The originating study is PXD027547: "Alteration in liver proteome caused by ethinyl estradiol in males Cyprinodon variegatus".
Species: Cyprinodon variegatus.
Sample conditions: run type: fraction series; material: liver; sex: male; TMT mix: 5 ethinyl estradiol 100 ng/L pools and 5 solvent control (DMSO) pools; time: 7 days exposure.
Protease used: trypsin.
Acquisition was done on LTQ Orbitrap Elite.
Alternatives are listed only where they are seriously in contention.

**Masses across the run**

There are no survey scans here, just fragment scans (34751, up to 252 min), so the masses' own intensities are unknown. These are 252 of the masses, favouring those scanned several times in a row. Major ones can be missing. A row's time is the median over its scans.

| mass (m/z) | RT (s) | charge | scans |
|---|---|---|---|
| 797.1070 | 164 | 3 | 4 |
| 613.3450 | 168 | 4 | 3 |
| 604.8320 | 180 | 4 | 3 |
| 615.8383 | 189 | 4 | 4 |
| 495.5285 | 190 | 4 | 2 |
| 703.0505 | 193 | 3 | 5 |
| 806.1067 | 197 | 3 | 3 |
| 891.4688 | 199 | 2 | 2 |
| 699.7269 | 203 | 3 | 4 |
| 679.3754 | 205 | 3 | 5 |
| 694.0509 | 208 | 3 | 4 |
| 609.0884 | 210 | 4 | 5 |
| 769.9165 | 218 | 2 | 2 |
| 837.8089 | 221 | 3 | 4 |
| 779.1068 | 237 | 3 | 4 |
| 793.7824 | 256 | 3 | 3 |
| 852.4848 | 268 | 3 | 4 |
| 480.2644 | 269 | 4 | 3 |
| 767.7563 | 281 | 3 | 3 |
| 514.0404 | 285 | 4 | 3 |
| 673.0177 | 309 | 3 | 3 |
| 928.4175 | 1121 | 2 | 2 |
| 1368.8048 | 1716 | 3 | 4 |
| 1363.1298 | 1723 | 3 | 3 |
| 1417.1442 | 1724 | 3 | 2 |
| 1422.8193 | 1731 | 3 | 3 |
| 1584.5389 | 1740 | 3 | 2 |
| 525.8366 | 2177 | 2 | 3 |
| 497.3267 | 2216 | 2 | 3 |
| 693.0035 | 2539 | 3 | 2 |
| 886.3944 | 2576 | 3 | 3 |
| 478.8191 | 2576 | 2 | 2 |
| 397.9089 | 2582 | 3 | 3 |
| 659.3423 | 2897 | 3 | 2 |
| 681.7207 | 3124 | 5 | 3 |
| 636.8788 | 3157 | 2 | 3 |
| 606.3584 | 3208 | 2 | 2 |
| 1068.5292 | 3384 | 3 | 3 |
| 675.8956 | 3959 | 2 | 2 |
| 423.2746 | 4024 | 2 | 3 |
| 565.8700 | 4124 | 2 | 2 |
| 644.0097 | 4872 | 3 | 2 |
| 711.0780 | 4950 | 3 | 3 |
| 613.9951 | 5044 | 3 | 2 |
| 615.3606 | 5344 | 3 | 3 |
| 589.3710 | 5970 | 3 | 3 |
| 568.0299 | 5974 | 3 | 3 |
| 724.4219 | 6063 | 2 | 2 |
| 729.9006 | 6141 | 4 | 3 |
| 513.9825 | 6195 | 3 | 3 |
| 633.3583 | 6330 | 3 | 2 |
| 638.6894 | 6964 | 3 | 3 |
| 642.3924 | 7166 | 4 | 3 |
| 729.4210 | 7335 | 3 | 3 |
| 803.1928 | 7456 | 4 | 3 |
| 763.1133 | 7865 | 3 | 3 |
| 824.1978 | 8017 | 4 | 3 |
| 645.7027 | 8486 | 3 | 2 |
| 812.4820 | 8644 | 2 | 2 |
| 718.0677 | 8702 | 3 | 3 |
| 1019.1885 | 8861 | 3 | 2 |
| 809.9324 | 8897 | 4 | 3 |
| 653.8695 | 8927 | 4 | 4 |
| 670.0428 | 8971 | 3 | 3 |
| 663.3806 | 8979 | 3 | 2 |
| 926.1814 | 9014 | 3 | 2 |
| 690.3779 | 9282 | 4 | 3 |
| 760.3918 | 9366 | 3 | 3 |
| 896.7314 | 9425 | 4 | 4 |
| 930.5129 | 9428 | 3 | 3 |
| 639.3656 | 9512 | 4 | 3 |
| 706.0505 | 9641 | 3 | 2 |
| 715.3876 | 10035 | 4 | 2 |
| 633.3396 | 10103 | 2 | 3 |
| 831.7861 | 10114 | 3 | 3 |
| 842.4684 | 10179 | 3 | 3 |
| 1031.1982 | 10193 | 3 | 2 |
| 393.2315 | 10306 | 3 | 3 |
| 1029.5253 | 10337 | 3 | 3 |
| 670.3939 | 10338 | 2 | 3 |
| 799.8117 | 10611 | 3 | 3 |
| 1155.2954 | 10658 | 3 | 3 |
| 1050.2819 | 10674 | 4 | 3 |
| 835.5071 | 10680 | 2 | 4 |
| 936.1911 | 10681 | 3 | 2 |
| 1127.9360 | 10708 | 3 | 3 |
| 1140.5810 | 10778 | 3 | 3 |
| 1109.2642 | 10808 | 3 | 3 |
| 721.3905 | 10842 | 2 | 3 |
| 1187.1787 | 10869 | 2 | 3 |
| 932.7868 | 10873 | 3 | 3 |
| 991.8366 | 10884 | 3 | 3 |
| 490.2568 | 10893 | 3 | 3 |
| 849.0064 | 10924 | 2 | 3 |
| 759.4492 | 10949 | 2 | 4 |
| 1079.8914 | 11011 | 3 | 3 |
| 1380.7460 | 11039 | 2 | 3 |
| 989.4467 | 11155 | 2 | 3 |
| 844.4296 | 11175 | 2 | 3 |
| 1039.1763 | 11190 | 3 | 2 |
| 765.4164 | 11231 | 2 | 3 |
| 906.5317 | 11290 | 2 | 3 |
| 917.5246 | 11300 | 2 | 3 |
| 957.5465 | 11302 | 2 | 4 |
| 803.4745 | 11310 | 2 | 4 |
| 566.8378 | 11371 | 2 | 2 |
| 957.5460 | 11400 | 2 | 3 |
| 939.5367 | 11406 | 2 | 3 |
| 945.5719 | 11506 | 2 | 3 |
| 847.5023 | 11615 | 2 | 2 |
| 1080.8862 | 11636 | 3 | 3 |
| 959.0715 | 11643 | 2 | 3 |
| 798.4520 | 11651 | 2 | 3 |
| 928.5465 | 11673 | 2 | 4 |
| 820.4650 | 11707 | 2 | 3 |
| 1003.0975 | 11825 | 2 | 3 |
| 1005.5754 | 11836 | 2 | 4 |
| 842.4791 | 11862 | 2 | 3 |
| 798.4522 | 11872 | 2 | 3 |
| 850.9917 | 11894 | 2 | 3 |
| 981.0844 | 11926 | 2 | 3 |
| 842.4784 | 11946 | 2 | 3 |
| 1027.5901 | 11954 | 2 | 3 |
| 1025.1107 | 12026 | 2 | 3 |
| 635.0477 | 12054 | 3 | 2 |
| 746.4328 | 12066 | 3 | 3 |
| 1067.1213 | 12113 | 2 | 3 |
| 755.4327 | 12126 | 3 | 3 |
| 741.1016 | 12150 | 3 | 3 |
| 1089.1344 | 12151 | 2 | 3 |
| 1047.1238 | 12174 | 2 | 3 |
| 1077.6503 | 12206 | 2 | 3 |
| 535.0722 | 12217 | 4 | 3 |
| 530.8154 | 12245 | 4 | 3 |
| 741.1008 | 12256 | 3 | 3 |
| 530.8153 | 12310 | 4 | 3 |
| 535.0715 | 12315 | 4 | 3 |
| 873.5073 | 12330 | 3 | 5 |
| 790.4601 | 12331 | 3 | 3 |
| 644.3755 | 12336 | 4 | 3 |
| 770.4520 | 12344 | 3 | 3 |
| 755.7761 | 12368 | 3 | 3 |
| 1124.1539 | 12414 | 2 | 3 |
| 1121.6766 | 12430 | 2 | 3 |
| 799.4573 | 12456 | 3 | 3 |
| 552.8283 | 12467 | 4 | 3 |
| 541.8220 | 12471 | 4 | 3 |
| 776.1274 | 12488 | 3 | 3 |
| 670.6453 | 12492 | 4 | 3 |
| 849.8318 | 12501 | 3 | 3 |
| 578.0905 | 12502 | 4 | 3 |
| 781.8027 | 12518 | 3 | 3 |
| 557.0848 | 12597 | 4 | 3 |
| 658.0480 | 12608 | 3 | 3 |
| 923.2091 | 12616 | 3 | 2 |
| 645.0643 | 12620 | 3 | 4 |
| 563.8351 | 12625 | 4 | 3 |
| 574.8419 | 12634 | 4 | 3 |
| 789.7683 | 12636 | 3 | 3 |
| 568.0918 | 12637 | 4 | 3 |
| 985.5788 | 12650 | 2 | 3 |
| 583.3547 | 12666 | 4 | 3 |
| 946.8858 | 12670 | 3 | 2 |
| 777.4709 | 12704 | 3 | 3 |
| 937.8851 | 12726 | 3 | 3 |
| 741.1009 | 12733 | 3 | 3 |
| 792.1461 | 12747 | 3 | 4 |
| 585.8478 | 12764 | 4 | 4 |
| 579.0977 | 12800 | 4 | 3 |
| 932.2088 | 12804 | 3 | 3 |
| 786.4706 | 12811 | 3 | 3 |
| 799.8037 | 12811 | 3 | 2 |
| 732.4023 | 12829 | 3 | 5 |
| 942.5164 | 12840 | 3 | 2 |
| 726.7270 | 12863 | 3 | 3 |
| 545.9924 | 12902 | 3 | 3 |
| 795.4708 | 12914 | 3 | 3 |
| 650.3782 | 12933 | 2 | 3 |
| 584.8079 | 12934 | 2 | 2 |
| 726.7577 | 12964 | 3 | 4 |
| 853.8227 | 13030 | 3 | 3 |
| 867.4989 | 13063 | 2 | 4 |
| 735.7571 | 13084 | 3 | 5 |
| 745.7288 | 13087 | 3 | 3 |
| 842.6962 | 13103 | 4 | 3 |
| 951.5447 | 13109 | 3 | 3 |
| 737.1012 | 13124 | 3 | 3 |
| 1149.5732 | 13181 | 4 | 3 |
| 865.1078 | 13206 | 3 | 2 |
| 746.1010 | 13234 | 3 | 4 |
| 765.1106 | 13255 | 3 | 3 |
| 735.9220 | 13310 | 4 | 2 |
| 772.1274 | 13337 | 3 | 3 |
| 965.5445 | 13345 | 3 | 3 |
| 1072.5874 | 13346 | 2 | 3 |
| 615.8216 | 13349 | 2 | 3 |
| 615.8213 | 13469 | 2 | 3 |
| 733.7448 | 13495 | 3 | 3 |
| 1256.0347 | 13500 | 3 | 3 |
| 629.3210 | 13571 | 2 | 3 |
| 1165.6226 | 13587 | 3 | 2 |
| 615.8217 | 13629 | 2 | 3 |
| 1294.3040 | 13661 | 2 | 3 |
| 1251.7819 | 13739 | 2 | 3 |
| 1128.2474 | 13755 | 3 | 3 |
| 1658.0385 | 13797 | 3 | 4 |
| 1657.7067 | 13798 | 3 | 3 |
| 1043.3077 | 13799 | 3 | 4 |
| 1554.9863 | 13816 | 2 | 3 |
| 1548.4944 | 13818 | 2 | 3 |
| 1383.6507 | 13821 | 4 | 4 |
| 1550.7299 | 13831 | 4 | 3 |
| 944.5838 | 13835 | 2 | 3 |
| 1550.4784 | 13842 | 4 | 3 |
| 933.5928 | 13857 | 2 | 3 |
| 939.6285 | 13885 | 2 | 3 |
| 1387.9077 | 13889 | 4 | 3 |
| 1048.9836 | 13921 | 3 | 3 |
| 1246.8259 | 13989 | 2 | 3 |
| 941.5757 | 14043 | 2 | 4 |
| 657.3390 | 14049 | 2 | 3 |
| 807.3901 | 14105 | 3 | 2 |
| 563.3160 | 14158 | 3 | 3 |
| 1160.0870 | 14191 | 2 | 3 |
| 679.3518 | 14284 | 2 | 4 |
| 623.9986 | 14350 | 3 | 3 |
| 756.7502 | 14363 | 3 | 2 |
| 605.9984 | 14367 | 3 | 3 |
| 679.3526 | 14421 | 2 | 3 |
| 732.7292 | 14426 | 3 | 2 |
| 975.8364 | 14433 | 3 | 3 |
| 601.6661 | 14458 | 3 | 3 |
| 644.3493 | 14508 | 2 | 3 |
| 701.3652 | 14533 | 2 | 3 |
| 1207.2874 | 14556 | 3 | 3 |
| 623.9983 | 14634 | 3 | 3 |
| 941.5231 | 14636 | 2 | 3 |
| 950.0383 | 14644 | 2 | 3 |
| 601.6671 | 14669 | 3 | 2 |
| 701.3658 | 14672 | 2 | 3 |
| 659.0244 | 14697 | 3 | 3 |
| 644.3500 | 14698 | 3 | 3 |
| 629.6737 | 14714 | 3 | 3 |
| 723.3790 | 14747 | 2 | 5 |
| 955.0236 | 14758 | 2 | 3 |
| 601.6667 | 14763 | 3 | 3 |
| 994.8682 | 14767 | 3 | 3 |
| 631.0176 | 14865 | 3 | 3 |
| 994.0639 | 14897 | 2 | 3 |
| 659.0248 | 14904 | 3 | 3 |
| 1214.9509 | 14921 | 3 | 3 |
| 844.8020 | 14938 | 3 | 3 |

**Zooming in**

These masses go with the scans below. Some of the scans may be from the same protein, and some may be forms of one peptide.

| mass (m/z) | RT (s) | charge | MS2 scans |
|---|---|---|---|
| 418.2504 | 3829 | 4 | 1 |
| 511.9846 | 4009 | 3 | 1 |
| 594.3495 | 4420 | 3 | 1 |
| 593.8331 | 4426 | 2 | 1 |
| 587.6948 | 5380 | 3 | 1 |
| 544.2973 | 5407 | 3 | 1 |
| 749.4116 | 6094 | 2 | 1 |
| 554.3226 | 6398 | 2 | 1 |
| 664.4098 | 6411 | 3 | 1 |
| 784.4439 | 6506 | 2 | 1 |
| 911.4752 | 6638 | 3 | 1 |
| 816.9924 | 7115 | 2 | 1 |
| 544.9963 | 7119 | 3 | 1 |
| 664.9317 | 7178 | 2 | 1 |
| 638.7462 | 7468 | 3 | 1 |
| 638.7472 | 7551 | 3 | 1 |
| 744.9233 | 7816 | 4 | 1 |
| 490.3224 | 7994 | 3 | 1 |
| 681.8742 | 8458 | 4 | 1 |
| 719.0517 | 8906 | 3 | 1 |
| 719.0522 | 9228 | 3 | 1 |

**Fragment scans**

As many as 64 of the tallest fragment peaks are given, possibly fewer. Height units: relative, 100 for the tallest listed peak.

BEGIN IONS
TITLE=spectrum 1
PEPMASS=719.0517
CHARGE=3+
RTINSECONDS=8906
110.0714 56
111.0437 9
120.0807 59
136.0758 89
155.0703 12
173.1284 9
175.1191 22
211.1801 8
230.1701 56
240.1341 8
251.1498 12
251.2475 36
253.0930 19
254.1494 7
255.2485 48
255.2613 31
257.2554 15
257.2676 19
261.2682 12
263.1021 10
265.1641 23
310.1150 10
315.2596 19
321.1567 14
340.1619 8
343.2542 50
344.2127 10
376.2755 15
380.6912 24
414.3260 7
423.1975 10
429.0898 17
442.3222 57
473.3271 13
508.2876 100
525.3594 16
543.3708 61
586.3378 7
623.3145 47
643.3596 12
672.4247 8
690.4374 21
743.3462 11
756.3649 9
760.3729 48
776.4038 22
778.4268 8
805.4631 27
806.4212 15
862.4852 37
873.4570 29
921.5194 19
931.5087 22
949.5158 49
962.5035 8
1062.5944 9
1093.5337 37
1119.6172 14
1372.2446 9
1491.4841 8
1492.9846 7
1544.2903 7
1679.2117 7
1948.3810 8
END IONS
Proposed peptides:
- [+229.1629]-LVTFDGSLGYLHN[+0.9840]GLYR [near certain]
Matched peaks: 508.2876 [y4], 136.0758 [imm(Y)], 543.3708 [b3], 120.0807 [imm(F)], 442.3222 [b2], 110.0714 [imm(H)], 230.1701 [cleaved tag], 343.2542 [b1], 949.5158 [b7], 760.3729 [y6], 623.3145 [y5], 1093.5337 [y9], 862.4852 [b6], 873.4570 [y7], 805.4631 [b5], 380.6912 [y6 2+], 175.1191 [y1], 931.5087 [b7-H2O], 690.4374 [b4], 253.0930 [internal-HN[+0.9840]], 315.2596 [a1], 921.5194 [a7], 525.3594 [b3-H2O], 321.1567 [y2-NH3], 1119.6172 [b9], 251.1498 [internal-LH], 743.3462 [y6-NH3], 310.1150 [internal-HN[+0.9840]G], 423.1975 [internal-LHN[+0.9840]G], 263.1021 [internal-FD], 1062.5944 [b8], 672.4247 [b4-H2O], 414.3260 [a2]

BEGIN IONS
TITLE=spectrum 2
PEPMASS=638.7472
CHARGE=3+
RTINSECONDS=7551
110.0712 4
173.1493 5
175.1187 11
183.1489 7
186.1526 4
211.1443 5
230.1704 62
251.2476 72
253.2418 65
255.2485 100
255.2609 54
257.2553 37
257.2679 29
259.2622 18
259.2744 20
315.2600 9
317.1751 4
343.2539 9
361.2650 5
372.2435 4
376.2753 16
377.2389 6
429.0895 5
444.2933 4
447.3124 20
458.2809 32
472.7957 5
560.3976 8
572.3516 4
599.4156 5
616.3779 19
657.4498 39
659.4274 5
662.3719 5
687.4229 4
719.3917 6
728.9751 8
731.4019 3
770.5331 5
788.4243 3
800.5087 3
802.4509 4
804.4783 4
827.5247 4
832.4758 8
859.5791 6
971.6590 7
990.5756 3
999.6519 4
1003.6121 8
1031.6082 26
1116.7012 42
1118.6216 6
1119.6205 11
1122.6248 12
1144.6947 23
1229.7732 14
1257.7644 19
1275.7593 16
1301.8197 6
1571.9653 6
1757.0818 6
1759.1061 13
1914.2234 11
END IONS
Proposed peptides:
- [+229.1629]-IN[+0.9840]K[+229.1629]ESLLPIAK[+229.1629] [near certain]
Matched peaks: 230.1704 [cleaved tag], 1116.7012 [a6], 657.4498 [y4], 458.2809 [b2], 1031.6082 [b5], 1144.6947 [b6], 447.3124 [y2], 376.2753 [y1], 1914.2234 [precursor], 315.2600 [a1], 343.2539 [b1], 728.9751 [y9 2+], 1003.6121 [a5], 560.3976 [y3], 1571.9653 [y10], 472.7957 [b4 2+], 770.5331 [y5], 687.4229 [internal-K[+229.1629]ESL]

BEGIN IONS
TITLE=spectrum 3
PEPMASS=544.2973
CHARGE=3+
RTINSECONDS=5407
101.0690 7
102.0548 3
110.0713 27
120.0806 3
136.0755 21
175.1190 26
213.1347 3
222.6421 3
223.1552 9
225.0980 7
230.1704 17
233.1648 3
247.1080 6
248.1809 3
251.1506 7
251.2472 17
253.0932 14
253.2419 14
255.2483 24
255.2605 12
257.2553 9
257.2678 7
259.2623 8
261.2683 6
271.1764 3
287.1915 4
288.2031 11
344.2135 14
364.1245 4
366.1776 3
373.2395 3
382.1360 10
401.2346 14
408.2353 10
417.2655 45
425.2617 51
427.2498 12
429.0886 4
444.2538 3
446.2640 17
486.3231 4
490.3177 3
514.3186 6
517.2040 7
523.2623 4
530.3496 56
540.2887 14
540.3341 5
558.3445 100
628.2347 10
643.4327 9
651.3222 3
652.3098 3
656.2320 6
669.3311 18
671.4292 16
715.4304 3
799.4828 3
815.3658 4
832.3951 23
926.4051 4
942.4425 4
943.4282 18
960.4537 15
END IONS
Proposed peptides:
- [+229.1629]-GGTLIQYEDHLR [near certain]
Matched peaks: 558.3445 [b4], 530.3496 [a4], 425.2617 [y3], 417.2655 [a3], 110.0713 [imm(H)], 175.1190 [y1], 832.3951 [y6], 136.0755 [imm(Y)], 669.3311 [y5], 943.4282 [y7-NH3], 230.1704 [cleaved tag], 671.4292 [b5], 960.4537 [y7], 344.2135 [b2], 540.2887 [y4], 253.0932 [internal-DH], 427.2498 [b3-H2O], 288.2031 [y2], 408.2353 [y3-NH3], 382.1360 [internal-EDH], 223.1552 [internal-HL-CO], 643.4327 [a5], 225.0980 [internal-DH-CO], 251.1506 [internal-HL], 540.3341 [b4-H2O], 364.1245 [internal-EDH-H2O], 523.2623 [y4-NH3], 942.4425 [y7-H2O], 815.3658 [y6-NH3], 287.1915 [b1], 651.3222 [y5-H2O], 799.4828 [b6], 102.0548 [imm(E)], 213.1347 [y3 2+], 652.3098 [y5-NH3], 271.1764 [y2-NH3], 366.1776 [internal-DHL]

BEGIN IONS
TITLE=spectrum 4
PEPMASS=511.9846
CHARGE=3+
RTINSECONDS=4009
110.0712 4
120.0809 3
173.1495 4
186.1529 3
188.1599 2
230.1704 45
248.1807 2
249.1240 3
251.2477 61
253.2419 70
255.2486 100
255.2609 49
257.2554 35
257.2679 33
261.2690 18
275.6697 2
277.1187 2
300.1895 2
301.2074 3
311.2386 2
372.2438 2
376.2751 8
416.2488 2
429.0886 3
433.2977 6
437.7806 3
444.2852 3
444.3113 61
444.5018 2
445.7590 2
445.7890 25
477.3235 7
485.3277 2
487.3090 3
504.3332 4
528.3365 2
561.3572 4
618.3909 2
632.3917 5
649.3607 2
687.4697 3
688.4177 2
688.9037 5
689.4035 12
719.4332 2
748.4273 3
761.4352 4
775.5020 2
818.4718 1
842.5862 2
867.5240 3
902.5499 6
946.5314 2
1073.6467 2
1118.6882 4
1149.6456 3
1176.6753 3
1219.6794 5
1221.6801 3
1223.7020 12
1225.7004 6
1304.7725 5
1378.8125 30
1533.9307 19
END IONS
Proposed peptides:
- [+229.1629]-WK[+229.1629]EAQGK[+229.1629] [very likely]
Matched peaks: 230.1704 [cleaved tag], 1533.9307 [precursor], 376.2751 [y1], 433.2977 [y2], 902.5499 [b3], 632.3917 [y4], 761.4352 [y5], 561.3572 [y3], 1118.6882 [y6], 416.2488 [b1]

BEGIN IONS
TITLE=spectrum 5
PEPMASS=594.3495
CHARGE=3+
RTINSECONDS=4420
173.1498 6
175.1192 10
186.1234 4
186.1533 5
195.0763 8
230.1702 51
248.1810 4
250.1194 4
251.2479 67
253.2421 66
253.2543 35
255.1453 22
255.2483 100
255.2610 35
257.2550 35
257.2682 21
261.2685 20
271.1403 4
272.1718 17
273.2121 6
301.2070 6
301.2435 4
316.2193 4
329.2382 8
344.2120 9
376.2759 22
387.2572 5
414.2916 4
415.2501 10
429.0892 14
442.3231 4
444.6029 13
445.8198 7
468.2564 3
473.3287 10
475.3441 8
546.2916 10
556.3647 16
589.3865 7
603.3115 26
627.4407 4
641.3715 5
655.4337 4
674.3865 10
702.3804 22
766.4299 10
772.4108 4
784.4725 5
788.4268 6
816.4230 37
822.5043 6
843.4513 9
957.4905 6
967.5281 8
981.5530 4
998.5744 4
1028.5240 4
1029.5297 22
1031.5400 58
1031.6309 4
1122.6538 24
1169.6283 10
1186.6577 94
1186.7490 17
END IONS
Proposed peptides:
- [+229.1629]-SFK[+229.1629]NAMGVNVPR isolated at M+3 [very likely]
Matched peaks: 230.1702 [cleaved tag], 255.1453 [y2-NH3], 272.1718 [y2], 175.1192 [y1], 843.4513 [y8], 957.4905 [y9], 641.3715 [y6], 772.4108 [y7], 186.1234 [y3 2+], 468.2564 [y4-NH3]

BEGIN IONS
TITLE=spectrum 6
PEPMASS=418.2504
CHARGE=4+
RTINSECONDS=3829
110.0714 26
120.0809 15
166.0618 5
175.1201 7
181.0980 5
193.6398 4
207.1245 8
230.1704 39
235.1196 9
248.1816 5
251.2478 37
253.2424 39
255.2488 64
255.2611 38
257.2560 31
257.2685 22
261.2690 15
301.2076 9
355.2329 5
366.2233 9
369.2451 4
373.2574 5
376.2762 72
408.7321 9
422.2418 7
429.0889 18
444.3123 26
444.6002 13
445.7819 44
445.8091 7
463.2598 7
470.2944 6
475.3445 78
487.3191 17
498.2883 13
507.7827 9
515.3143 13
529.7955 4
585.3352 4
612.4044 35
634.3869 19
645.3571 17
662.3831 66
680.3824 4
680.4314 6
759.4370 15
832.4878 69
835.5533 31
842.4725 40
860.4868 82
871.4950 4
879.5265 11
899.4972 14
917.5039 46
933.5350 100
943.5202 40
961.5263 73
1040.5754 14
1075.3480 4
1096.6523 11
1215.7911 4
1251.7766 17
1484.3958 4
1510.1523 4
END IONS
Proposed peptides:
- [+229.1629]-REFPTTPHVK[+229.1629] [near certain]
Matched peaks: 933.5350 [a6], 860.4868 [b5], 475.3445 [y2], 961.5263 [b6], 376.2762 [y1], 832.4878 [a5], 662.3831 [b3], 842.4725 [b5-H2O], 943.5202 [b6-H2O], 230.1704 [cleaved tag], 612.4044 [y3], 110.0714 [imm(H)], 634.3869 [a3], 645.3571 [b3-NH3], 487.3191 [a2], 120.0809 [imm(F)], 759.4370 [b4], 1040.5754 [b7-H2O], 515.3143 [b2], 498.2883 [b2-NH3], 235.1196 [internal-PH], 207.1245 [internal-PH-CO], 355.2329 [y4 2+], 529.7955 [b7 2+], 193.6398 [b1 2+]

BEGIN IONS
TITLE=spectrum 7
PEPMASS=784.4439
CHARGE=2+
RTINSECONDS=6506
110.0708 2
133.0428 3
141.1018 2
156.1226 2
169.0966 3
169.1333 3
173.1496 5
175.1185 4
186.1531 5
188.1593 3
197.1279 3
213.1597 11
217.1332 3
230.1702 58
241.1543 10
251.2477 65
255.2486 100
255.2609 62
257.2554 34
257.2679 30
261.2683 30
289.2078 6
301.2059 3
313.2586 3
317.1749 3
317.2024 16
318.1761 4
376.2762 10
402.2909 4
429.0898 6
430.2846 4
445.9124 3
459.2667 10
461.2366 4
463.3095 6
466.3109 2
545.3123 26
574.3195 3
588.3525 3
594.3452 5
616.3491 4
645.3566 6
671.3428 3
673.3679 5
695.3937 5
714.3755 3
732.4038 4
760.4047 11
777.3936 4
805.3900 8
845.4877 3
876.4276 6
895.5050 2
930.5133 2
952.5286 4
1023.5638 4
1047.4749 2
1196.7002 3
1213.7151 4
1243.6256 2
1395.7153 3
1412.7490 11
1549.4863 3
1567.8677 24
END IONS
Proposed peptides:
- [+229.1629]-SLDAGSLTMSK[+229.1629] [near certain]
Matched peaks: 230.1702 [cleaved tag], 545.3123 [b3], 1567.8677 [precursor], 317.2024 [b1], 760.4047 [b6], 376.2762 [y1], 289.2078 [a1], 463.3095 [y2], 673.3679 [b5], 594.3452 [y3], 695.3937 [y4], 732.4038 [a6], 1023.5638 [y8], 616.3491 [b4], 402.2909 [a2], 430.2846 [b2], 952.5286 [y7], 588.3525 [a4], 895.5050 [y6]

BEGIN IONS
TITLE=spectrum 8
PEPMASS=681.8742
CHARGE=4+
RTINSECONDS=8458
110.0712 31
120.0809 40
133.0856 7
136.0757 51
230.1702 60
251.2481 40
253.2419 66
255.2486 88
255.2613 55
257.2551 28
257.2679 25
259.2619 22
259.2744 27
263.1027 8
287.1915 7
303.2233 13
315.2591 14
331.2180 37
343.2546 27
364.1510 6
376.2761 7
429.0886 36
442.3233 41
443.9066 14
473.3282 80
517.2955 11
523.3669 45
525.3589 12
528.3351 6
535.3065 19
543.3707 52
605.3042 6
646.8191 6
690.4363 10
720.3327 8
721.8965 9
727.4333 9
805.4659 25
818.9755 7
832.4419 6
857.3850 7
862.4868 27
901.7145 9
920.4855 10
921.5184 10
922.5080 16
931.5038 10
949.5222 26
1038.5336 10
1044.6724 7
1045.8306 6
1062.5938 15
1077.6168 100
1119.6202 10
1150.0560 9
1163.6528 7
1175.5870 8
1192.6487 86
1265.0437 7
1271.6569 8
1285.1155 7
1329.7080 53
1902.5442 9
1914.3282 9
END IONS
Compared with scan 1, the neutral mass is about 569.33 Da heavier. The peaks in common include that scan's b2, b3, b4, b5, b6, b7, b8 and b9. Shifted by that mass: scan 1's y4 to 1077.6168 (y7 here), y5 to 1192.6487 (y8 here), y6 to 1329.7080 (y9 here).
Proposed peptides:
- [+229.1629]-LVTFDGSLGYLHN[+0.9840]GLYRDPK[+229.1629] [near certain]
Matched peaks: 1077.6168 [y7], 1192.6487 [y8], 473.3282 [y2], 230.1702 [cleaved tag], 1329.7080 [y9], 543.3707 [b3], 136.0757 [imm(Y)], 442.3233 [b2], 120.0809 [imm(F)], 110.0712 [imm(H)], 862.4868 [b6], 343.2546 [b1], 949.5222 [b7], 805.4659 [b5], 1062.5938 [b8], 443.9066 [y9 3+], 315.2591 [a1], 525.3589 [b3-H2O], 1119.6202 [b9], 931.5038 [b7-H2O], 921.5184 [a7], 690.4363 [b4], 727.4333 [y4-NH3], 721.8965 [y10 2+], 263.1027 [internal-FD], 376.2761 [y1], 364.1510 [internal-TFD]

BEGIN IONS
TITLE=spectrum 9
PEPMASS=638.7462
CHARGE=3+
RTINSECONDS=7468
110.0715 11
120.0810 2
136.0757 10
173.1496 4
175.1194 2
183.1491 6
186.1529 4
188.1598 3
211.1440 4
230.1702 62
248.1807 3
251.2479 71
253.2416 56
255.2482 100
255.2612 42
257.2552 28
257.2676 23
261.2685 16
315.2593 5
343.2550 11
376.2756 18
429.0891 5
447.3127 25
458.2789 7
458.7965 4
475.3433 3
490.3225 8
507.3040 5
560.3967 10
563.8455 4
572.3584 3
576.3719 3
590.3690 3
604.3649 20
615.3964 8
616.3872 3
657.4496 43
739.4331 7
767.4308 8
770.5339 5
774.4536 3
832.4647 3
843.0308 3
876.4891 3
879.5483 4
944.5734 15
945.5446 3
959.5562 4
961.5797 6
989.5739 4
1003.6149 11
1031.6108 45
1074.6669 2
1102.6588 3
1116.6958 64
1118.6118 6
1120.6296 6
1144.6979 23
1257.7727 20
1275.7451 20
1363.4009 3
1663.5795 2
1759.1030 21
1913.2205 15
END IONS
The same precursor as scan 2. Recurring here: scan 2's b2, b5, b6, y1, y2, y3, y4 and y5.
Proposed peptides:
- [+229.1629]-IN[+0.9840]K[+229.1629]ESLLPIAK[+229.1629] [near certain]
Matched peaks: 1116.6958 [a6], 230.1702 [cleaved tag], 1031.6108 [b5], 657.4496 [y4], 447.3127 [y2], 1144.6979 [b6], 1257.7727 [b7], 376.2756 [y1], 944.5734 [b4], 1003.6149 [a5], 343.2550 [b1], 560.3967 [y3], 458.2789 [b2], 770.5339 [y5], 507.3040 [b5-H2O 2+], 315.2593 [a1], 563.8455 [b6-H2O 2+]

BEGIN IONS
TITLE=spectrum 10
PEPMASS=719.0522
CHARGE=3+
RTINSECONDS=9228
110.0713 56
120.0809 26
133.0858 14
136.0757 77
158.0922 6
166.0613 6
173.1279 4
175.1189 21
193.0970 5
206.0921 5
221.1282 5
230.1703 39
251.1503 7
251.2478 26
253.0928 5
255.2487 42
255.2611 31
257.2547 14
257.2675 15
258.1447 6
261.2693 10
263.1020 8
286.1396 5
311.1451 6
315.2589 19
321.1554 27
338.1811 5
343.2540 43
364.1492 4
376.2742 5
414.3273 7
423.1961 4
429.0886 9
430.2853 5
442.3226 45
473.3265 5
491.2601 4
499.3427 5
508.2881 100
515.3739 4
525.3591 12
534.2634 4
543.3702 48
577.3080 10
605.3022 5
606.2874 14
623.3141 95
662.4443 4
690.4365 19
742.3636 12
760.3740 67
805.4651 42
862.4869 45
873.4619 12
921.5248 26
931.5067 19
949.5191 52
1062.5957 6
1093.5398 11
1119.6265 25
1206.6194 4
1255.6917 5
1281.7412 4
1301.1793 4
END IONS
Same precursor as scan 1, but 5 min later. Shared peaks include that scan's b8, b9, y1, y4, y5, y6, y7 and y9.
Proposed peptides:
- [+229.1629]-LVTFDGSLGYLHN[+0.9840]GLYR [near certain]
Matched peaks: 508.2881 [y4], 623.3141 [y5], 136.0757 [imm(Y)], 760.3740 [y6], 110.0713 [imm(H)], 949.5191 [b7], 543.3702 [b3], 442.3226 [b2], 862.4869 [b6], 343.2540 [b1], 805.4651 [b5], 230.1703 [cleaved tag], 321.1554 [y2-NH3], 921.5248 [a7], 120.0809 [imm(F)], 1119.6265 [b9], 175.1189 [y1], 315.2589 [a1], 690.4365 [b4], 931.5067 [b7-H2O], 606.2874 [y5-NH3], 525.3591 [b3-H2O], 873.4619 [y7], 1093.5398 [y9], 263.1020 [internal-FD], 251.1503 [internal-LH], 414.3273 [a2], 258.1447 [internal-GSL], 1062.5957 [b8], 158.0922 [y1-NH3], 253.0928 [internal-HN[+0.9840]], 286.1396 [internal-N[+0.9840]GL], 338.1811 [y2], 515.3739 [a3], 491.2601 [y4-NH3], 662.4443 [a4], 364.1492 [internal-TFD], 423.1961 [internal-LHN[+0.9840]G], 1206.6194 [y10]

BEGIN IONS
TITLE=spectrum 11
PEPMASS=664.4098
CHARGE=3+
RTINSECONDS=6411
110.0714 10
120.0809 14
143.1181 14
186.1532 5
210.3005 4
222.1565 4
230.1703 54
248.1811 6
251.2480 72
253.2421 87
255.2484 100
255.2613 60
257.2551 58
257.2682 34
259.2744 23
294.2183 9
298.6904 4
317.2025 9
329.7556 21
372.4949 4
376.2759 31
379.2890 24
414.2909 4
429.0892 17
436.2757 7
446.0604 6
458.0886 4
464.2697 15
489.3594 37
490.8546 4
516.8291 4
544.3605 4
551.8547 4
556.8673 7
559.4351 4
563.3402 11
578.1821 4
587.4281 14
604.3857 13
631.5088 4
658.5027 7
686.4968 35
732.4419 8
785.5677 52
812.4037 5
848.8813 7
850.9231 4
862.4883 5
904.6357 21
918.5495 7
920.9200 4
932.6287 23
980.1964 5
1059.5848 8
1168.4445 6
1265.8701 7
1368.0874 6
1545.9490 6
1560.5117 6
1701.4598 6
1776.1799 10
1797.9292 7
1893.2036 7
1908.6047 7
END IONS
Proposed peptides:
- [+229.1629]-K[+229.1629]VVFPTEQN[+0.9840]LK[+229.1629] [near certain]
Matched peaks: 230.1703 [cleaved tag], 785.5677 [b3], 489.3594 [y2], 686.4968 [b2], 376.2759 [y1], 932.6287 [b4], 904.6357 [a4], 587.4281 [b1], 120.0809 [imm(F)], 604.3857 [y3], 294.2183 [b1 2+], 1059.5848 [y7], 732.4419 [y4], 658.5027 [a2], 556.8673 [b6-H2O 2+], 559.4351 [a1]

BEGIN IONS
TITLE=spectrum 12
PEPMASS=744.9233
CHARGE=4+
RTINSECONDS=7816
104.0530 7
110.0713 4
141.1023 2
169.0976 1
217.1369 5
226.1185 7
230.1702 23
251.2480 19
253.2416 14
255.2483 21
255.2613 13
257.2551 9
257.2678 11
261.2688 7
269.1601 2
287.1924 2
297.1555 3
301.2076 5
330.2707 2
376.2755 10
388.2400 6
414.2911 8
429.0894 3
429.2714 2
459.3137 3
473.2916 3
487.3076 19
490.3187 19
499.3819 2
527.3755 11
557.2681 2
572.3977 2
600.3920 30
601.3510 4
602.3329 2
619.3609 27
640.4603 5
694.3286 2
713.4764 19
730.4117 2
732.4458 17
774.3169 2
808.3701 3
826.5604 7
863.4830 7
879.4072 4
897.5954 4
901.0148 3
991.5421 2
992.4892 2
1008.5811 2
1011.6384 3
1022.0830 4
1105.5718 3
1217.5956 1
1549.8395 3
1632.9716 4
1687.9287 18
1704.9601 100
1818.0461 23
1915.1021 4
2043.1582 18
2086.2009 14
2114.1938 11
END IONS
Proposed peptides:
- [+229.1629]-GTVIIIANHGDRIDIPAGAMLENK[+229.1629] [near certain]
Matched peaks: 1704.9601 [b14], 600.3920 [b4], 619.3609 [y3], 1818.0461 [b15], 230.1702 [cleaved tag], 713.4764 [b5], 490.3187 [y2], 487.3076 [b3], 2043.1582 [b18], 1687.9287 [b14-NH3], 732.4458 [y4], 2086.2009 [a19], 2114.1938 [b19], 376.2755 [y1], 826.5604 [b6], 104.0530 [imm(M)], 226.1185 [internal-PAG], 863.4830 [y5], 388.2400 [b2], 601.3510 [y3-H2O], 897.5954 [b7], 1915.1021 [b16], 110.0713 [imm(H)], 1022.0830 [b18 2+], 459.3137 [a3], 473.2916 [y2-NH3], 1011.6384 [b8], 901.0148 [b15-NH3 2+], 297.1555 [internal-PAGA], 141.1023 [internal-PA-CO], 991.5421 [y7], 572.3977 [a4], 287.1924 [b1], 730.4117 [b12-NH3 2+], 602.3329 [y3-NH3], 169.0976 [internal-PA]

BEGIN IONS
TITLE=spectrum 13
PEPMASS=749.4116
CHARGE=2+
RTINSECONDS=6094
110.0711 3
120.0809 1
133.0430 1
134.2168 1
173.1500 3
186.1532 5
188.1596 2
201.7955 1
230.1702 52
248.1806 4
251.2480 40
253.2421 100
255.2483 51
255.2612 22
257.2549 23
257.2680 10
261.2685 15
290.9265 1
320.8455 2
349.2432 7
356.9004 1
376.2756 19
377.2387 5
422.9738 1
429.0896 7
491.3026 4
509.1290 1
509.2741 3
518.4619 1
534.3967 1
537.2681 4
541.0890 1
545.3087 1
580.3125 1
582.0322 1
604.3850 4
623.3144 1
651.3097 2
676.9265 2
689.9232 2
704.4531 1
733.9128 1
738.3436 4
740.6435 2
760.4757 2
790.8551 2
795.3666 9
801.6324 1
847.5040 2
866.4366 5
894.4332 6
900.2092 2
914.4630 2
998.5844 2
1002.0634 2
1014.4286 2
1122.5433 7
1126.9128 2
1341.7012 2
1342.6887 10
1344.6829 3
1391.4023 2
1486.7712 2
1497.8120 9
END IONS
Proposed peptides:
- [+229.1629]-FC[+57.0215]NSGVLDK[+229.1629] [near certain]
Matched peaks: 230.1702 [cleaved tag], 376.2756 [y1], 1497.8120 [precursor], 795.3666 [b5], 1122.5433 [b8], 349.2432 [a1], 894.4332 [b6], 866.4366 [a6], 377.2387 [b1], 738.3436 [b4], 537.2681 [b2], 491.3026 [y2], 604.3850 [y3], 509.2741 [a2], 651.3097 [b3], 760.4757 [y5], 847.5040 [y6], 623.3144 [a3], 133.0430 [imm(C(cam))], 120.0809 [imm(F)]

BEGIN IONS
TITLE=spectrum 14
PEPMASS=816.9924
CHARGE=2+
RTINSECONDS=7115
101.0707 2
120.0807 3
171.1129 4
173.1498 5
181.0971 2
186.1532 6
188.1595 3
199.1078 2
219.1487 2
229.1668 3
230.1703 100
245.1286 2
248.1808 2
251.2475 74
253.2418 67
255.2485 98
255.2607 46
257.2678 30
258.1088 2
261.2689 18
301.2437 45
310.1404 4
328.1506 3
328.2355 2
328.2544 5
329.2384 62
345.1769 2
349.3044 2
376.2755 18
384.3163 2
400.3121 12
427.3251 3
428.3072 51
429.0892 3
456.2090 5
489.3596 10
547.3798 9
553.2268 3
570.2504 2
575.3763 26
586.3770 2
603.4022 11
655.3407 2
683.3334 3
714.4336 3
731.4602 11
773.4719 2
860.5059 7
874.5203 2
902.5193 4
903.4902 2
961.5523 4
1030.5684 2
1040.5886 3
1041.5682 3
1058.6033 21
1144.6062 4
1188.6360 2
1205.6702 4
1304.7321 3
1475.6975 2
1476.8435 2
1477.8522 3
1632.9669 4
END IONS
Proposed peptides:
- [+229.1629]-VVFPTEQNLK[+229.1629] [near certain]
Matched peaks: 230.1703 [cleaved tag], 329.2384 [b1], 428.3072 [b2], 301.2437 [a1], 575.3763 [b3], 1058.6033 [y7], 376.2755 [y1], 400.3121 [a2], 603.4022 [y3], 731.4602 [y4], 489.3596 [y2], 547.3798 [a3], 860.5059 [y5], 456.2090 [internal-PTEQ], 961.5523 [y6], 1205.6702 [y8], 902.5193 [b6], 1632.9669 [precursor], 310.1404 [internal-PTE-H2O], 120.0807 [imm(F)], 1304.7321 [y9], 328.1506 [internal-PTE], 683.3334 [internal-PTEQNL], 714.4336 [y4-NH3], 1040.5886 [y7-H2O], 1041.5682 [y7-NH3], 570.2504 [internal-PTEQN], 773.4719 [b5], 1030.5684 [b7], 101.0707 [imm(Q)], 586.3770 [y3-NH3], 1188.6360 [y8-NH3], 874.5203 [a6]

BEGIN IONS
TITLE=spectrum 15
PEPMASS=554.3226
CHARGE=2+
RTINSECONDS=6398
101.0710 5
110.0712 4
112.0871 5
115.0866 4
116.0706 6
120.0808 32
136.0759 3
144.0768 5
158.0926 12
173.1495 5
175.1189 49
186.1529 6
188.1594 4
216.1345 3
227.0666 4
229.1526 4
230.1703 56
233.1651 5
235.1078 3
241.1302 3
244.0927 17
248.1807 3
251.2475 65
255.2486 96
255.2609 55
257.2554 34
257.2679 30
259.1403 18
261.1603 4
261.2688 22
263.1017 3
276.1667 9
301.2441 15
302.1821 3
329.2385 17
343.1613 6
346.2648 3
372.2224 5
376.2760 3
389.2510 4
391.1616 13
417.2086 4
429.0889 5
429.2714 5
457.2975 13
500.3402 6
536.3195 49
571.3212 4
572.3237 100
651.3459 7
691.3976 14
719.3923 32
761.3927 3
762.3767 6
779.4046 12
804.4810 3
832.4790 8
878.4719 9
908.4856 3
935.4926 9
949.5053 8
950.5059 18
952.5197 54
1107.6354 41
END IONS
Proposed peptides:
- [+229.1629]-VQDFLTR [near certain]
Matched peaks: 572.3237 [b3], 230.1703 [cleaved tag], 175.1189 [y1], 536.3195 [y4], 1107.6354 [precursor], 120.0808 [imm(F)], 719.3923 [b4], 259.1403 [y2-NH3], 329.2385 [b1], 301.2441 [a1], 691.3976 [a4], 457.2975 [b2], 391.1616 [internal-QDF], 779.4046 [y6], 158.0926 [y1-NH3], 276.1667 [y2], 832.4790 [b5], 651.3459 [y5], 762.3767 [y6-NH3], 112.0871 [imm(R-NH3)], 101.0710 [imm(Q)], 372.2224 [y3-NH3], 389.2510 [y3], 804.4810 [a5], 761.3927 [y6-H2O]

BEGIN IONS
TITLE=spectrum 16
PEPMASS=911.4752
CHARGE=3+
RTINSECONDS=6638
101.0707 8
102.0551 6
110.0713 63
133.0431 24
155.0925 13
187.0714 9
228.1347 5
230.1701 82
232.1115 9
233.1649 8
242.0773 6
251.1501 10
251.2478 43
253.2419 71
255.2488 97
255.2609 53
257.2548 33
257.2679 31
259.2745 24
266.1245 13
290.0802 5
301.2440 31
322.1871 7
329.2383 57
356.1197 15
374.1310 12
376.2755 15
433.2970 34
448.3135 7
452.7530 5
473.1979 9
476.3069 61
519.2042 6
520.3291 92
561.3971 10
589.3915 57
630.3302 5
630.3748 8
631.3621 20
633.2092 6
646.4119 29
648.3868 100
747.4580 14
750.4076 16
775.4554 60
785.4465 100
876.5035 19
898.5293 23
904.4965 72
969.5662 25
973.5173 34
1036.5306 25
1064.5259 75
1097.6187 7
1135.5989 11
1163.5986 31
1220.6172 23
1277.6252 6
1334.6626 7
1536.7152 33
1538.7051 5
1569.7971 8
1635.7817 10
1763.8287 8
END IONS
Proposed peptides:
- [+229.1629]-VFIGEEC[+57.0215]VGGGSDVQALHQSGK[+229.1629] [near certain]
Matched peaks: 648.3868 [y4], 785.4465 [y5], 520.3291 [y3], 230.1701 [cleaved tag], 1064.5259 [b7], 904.4965 [b6], 110.0713 [imm(H)], 476.3069 [b2], 775.4554 [b5], 329.2383 [b1], 589.3915 [b3], 433.2970 [y2], 1536.7152 [b13], 1163.5986 [b8], 301.2440 [a1], 646.4119 [b4], 969.5662 [y7], 1036.5306 [a7], 133.0431 [imm(C(cam))], 1220.6172 [b9], 898.5293 [y6], 631.3621 [y4-NH3], 876.5035 [a6], 376.2755 [y1], 747.4580 [a5], 266.1245 [internal-HQ], 1135.5989 [a8], 1635.7817 [b14], 561.3971 [a3], 251.1501 [internal-LH], 187.0714 [internal-GE], 101.0707 [imm(Q)], 630.3748 [y4-H2O], 448.3135 [a2], 322.1871 [internal-ALH], 1334.6626 [b11], 1097.6187 [y8], 102.0551 [imm(E)], 290.0802 [internal-EC[+57.0215]], 228.1347 [internal-VQ]

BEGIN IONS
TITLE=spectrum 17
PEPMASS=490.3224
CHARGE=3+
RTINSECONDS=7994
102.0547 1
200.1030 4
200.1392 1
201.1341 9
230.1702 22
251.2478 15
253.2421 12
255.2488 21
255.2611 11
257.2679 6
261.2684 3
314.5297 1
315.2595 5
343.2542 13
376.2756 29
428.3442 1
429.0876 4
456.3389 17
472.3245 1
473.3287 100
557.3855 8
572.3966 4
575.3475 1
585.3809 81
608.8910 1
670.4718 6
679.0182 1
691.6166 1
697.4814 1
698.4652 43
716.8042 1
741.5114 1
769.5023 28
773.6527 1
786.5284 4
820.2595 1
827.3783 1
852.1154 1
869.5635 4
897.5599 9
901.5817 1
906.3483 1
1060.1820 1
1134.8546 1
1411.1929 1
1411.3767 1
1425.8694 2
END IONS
Proposed peptides:
- [+229.1629]-LLEIAQVPK[+229.1629] [near certain]
Matched peaks: 473.3287 [y2], 585.3809 [b3], 698.4652 [b4], 376.2756 [y1], 769.5023 [b5], 230.1702 [cleaved tag], 456.3389 [b2], 343.2542 [b1], 897.5599 [b6], 557.3855 [a3], 670.4718 [a4], 315.2595 [a1], 200.1030 [internal-AQ], 869.5635 [a6], 572.3966 [y3], 741.5114 [a5], 428.3442 [a2], 102.0547 [imm(E)]

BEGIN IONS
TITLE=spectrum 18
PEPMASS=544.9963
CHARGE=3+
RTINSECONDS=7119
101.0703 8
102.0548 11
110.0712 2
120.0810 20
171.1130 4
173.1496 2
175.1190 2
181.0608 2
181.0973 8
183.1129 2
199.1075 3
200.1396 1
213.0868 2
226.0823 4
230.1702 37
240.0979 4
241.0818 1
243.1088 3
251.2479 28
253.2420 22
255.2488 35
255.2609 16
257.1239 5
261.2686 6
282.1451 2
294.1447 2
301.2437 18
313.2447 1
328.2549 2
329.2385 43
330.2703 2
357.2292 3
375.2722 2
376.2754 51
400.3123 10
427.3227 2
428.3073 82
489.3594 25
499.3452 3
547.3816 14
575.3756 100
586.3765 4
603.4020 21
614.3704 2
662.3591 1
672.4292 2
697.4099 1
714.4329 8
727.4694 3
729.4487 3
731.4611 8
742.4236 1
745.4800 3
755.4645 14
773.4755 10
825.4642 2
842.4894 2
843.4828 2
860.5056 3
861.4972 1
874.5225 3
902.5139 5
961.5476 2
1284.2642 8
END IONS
The same neutral mass as scan 14, in a different charge state and at about the same time. Shared peaks include scan 14's b5, b6, y1, y2, y3, y4, y5 and y6.
Proposed peptides:
- [+229.1629]-VVFPTEQNLK[+229.1629] [near certain]
Matched peaks: 575.3756 [b3], 428.3073 [b2], 376.2754 [y1], 329.2385 [b1], 230.1702 [cleaved tag], 489.3594 [y2], 603.4020 [y3], 120.0810 [imm(F)], 301.2437 [a1], 547.3816 [a3], 755.4645 [b5-H2O], 102.0548 [imm(E)], 400.3123 [a2], 773.4755 [b5], 101.0703 [imm(Q)], 181.0973 [internal-PT-H2O], 714.4329 [y4-NH3], 731.4611 [y4], 902.5139 [b6], 586.3765 [y3-NH3], 171.1130 [internal-PT-CO], 860.5056 [y5], 745.4800 [a5], 874.5225 [a6], 199.1075 [internal-PT], 243.1088 [internal-QN], 672.4292 [b4], 843.4828 [y5-NH3], 842.4894 [y5-H2O], 961.5476 [y6]

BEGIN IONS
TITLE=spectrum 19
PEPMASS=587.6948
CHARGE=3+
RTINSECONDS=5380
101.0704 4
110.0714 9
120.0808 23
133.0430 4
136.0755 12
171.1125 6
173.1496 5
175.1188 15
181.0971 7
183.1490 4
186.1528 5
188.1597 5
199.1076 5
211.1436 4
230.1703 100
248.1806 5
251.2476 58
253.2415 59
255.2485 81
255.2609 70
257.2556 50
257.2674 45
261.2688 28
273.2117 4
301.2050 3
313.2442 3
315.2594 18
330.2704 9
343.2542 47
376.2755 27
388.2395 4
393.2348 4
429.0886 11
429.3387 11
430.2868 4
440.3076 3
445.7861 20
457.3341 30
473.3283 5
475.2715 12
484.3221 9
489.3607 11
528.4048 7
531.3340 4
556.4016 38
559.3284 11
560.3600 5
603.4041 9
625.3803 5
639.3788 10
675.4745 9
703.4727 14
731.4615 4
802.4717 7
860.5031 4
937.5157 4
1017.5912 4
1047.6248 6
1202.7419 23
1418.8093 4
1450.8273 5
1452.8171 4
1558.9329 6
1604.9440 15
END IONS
Against scan 14, this peptide measures about 128.09 Da heavier. The peaks in common include that scan's y1, y2, y3, y4 and y5. Moved by the same mass: scan 14's b1 to 457.3341 (b2 here), b2 to 556.4016 (b3 here), b3 to 703.4727 (b4 here).
Proposed peptides:
- K[+229.1629]VVFPTEQNLK[+229.1629] [very likely]
Matched peaks: 230.1703 [cleaved tag], 556.4016 [b3], 457.3341 [b2], 376.2755 [y1], 120.0808 [imm(F)], 703.4727 [b4], 429.3387 [a2], 489.3607 [y2], 675.4745 [a4], 603.4041 [y3], 330.2704 [a1], 528.4048 [a3], 101.0704 [imm(Q)], 860.5031 [y5], 731.4615 [y4], 440.3076 [b2-NH3]

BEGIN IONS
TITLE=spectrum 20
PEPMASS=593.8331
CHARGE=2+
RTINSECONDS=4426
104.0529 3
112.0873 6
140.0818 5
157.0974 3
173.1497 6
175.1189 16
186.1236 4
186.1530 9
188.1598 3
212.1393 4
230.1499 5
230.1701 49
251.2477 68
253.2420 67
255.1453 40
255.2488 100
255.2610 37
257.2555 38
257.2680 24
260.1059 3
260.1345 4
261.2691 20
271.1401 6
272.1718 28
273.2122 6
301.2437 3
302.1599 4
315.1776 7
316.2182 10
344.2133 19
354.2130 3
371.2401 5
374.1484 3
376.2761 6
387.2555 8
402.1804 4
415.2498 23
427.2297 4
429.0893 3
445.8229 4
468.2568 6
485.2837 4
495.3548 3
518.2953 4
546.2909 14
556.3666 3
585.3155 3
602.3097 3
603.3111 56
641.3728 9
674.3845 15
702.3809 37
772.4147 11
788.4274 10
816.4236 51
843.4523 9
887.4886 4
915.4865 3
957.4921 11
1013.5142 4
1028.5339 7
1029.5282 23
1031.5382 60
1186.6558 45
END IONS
Proposed peptides:
- [+229.1629]-NAMGVNVPR [near certain]
Matched peaks: 603.3111 [b4], 816.4236 [b6], 230.1701 [cleaved tag], 1186.6558 [precursor], 255.1453 [y2-NH3], 702.3809 [b5], 272.1718 [y2], 415.2498 [b2], 344.2133 [b1], 175.1189 [y1], 674.3845 [a5], 546.2909 [b3], 772.4147 [y7], 316.2182 [a1], 788.4274 [a6], 843.4523 [y8], 641.3728 [y6], 387.2555 [a2], 271.1401 [internal-GVN], 468.2568 [y4-NH3], 112.0873 [imm(R-NH3)], 371.2401 [y3], 402.1804 [internal-MGVN], 485.2837 [y4], 518.2953 [a3], 915.4865 [b7], 260.1059 [internal-AMG], 354.2130 [y3-NH3], 585.3155 [precursor-NH3 2+], 104.0529 [imm(M)]

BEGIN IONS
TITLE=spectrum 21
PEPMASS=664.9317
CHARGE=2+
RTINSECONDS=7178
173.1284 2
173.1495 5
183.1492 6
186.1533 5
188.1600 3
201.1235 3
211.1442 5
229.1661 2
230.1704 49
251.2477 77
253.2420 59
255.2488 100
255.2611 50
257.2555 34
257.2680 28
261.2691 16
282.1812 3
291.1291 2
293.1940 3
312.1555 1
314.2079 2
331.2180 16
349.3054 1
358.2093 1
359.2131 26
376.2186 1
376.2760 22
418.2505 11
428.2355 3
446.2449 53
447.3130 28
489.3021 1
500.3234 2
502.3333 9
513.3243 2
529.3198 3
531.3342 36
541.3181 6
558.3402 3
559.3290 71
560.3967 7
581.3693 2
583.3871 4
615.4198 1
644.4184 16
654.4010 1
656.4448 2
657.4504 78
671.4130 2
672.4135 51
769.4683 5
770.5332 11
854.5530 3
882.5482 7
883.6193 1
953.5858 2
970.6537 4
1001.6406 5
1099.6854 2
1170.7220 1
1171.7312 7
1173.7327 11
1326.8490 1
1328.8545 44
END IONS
Compared with scan 9, the neutral mass is about 585.37 Da lighter. The peaks in common include that scan's y1, y2, y3, y4 and y5. Moved by the same mass: scan 9's b4 to 359.2131 (b1 here), b5 to 446.2449 (b2 here), b6 to 559.3290 (b3 here), b7 to 672.4135 (b4 here).
Proposed peptides:
- [+229.1629]-ESLLPIAK[+229.1629] [near certain]
Matched peaks: 657.4504 [y4], 559.3290 [b3], 446.2449 [b2], 672.4135 [b4], 230.1704 [cleaved tag], 1328.8545 [precursor], 531.3342 [a3], 447.3130 [y2], 359.2131 [b1], 376.2760 [y1], 331.2180 [a1], 644.4184 [a4], 770.5332 [y5], 418.2505 [a2], 560.3967 [y3], 882.5482 [b6], 183.1492 [internal-LP-CO], 541.3181 [b3-H2O], 211.1442 [internal-LP], 769.4683 [b5], 970.6537 [y7], 201.1235 [internal-SL], 428.2355 [b2-H2O], 282.1812 [internal-PIA], 854.5530 [a6], 173.1284 [internal-SL-CO], 953.5858 [b7], 314.2079 [internal-SLL], 654.4010 [b4-H2O], 883.6193 [y6]

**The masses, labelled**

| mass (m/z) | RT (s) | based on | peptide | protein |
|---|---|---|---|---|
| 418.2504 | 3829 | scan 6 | [+229.1629]-REFPTTPHVK[+229.1629] | UTP--glucose-1-phosphate uridylyltransferase (A0A3Q2D5E9) |
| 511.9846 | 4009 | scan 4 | [+229.1629]-WK[+229.1629]EAQGK[+229.1629] | Si:ch211-117n7.7 (A0A3Q2DRQ7) |
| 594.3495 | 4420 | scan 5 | [+229.1629]-SFK[+229.1629]NAMGVNVPR isolated at M+3 | UTP--glucose-1-phosphate uridylyltransferase (A0A3Q2D5E9) |
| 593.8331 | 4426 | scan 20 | [+229.1629]-NAMGVNVPR | UTP--glucose-1-phosphate uridylyltransferase (A0A3Q2D5E9) |
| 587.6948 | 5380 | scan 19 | K[+229.1629]VVFPTEQNLK[+229.1629] | Si:ch211-117n7.7 (A0A3Q2DRQ7) |
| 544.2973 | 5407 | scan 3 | [+229.1629]-GGTLIQYEDHLR | UTP--glucose-1-phosphate uridylyltransferase (A0A3Q2D5E9) |
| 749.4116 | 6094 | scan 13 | [+229.1629]-FC[+57.0215]NSGVLDK[+229.1629] | UTP--glucose-1-phosphate uridylyltransferase (A0A3Q2D5E9) |
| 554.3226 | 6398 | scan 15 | [+229.1629]-VQDFLTR | UTP--glucose-1-phosphate uridylyltransferase (A0A3Q2D5E9) |
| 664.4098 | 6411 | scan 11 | [+229.1629]-K[+229.1629]VVFPTEQN[+0.9840]LK[+229.1629] | Si:ch211-117n7.7 (A0A3Q2DRQ7) |
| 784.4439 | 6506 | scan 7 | [+229.1629]-SLDAGSLTMSK[+229.1629] | UTP--glucose-1-phosphate uridylyltransferase (A0A3Q2D5E9) |
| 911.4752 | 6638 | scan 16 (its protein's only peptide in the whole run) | [+229.1629]-VFIGEEC[+57.0215]VGGGSDVQALHQSGK[+229.1629] | Glutaredoxin-1 (A0A3Q2D8X5) (rests on one peptide) |
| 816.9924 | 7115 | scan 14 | [+229.1629]-VVFPTEQNLK[+229.1629] | Si:ch211-117n7.7 (A0A3Q2DRQ7) |
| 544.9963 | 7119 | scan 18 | [+229.1629]-VVFPTEQNLK[+229.1629] | Si:ch211-117n7.7 (A0A3Q2DRQ7) |
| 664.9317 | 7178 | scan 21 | [+229.1629]-ESLLPIAK[+229.1629] | UTP--glucose-1-phosphate uridylyltransferase (A0A3Q2D5E9) |
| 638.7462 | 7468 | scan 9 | [+229.1629]-IN[+0.9840]K[+229.1629]ESLLPIAK[+229.1629] | UTP--glucose-1-phosphate uridylyltransferase (A0A3Q2D5E9) |
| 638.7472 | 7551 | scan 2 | [+229.1629]-IN[+0.9840]K[+229.1629]ESLLPIAK[+229.1629] | UTP--glucose-1-phosphate uridylyltransferase (A0A3Q2D5E9) |
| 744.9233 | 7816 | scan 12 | [+229.1629]-GTVIIIANHGDRIDIPAGAMLENK[+229.1629] | UTP--glucose-1-phosphate uridylyltransferase (A0A3Q2D5E9) |
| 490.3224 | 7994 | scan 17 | [+229.1629]-LLEIAQVPK[+229.1629] | UTP--glucose-1-phosphate uridylyltransferase (A0A3Q2D5E9) |
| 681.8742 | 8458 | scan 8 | [+229.1629]-LVTFDGSLGYLHN[+0.9840]GLYRDPK[+229.1629] | Si:ch211-117n7.7 (A0A3Q2DRQ7) |
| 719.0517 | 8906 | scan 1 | [+229.1629]-LVTFDGSLGYLHN[+0.9840]GLYR | Si:ch211-117n7.7 (A0A3Q2DRQ7) |
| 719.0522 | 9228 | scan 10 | [+229.1629]-LVTFDGSLGYLHN[+0.9840]GLYR | Si:ch211-117n7.7 (A0A3Q2DRQ7) |

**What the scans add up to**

- Scans 1, 4, 8, 10, 11, 14, 18 and 19: 5 peptides of Si:ch211-117n7.7 (A0A3Q2DRQ7). These scans cover residues 90-96, 205-215 and 255-274 of its 286 residues.
- Scans 2, 3, 5, 6, 7, 9, 12, 13, 15, 17, 20 and 21: 11 peptides of UTP--glucose-1-phosphate uridylyltransferase (A0A3Q2D5E9). These scans cover residues 192-202, 226-234, 288-308, 374-385, 406-416, 418-427, 435-441 and 470-493 of its 504 residues.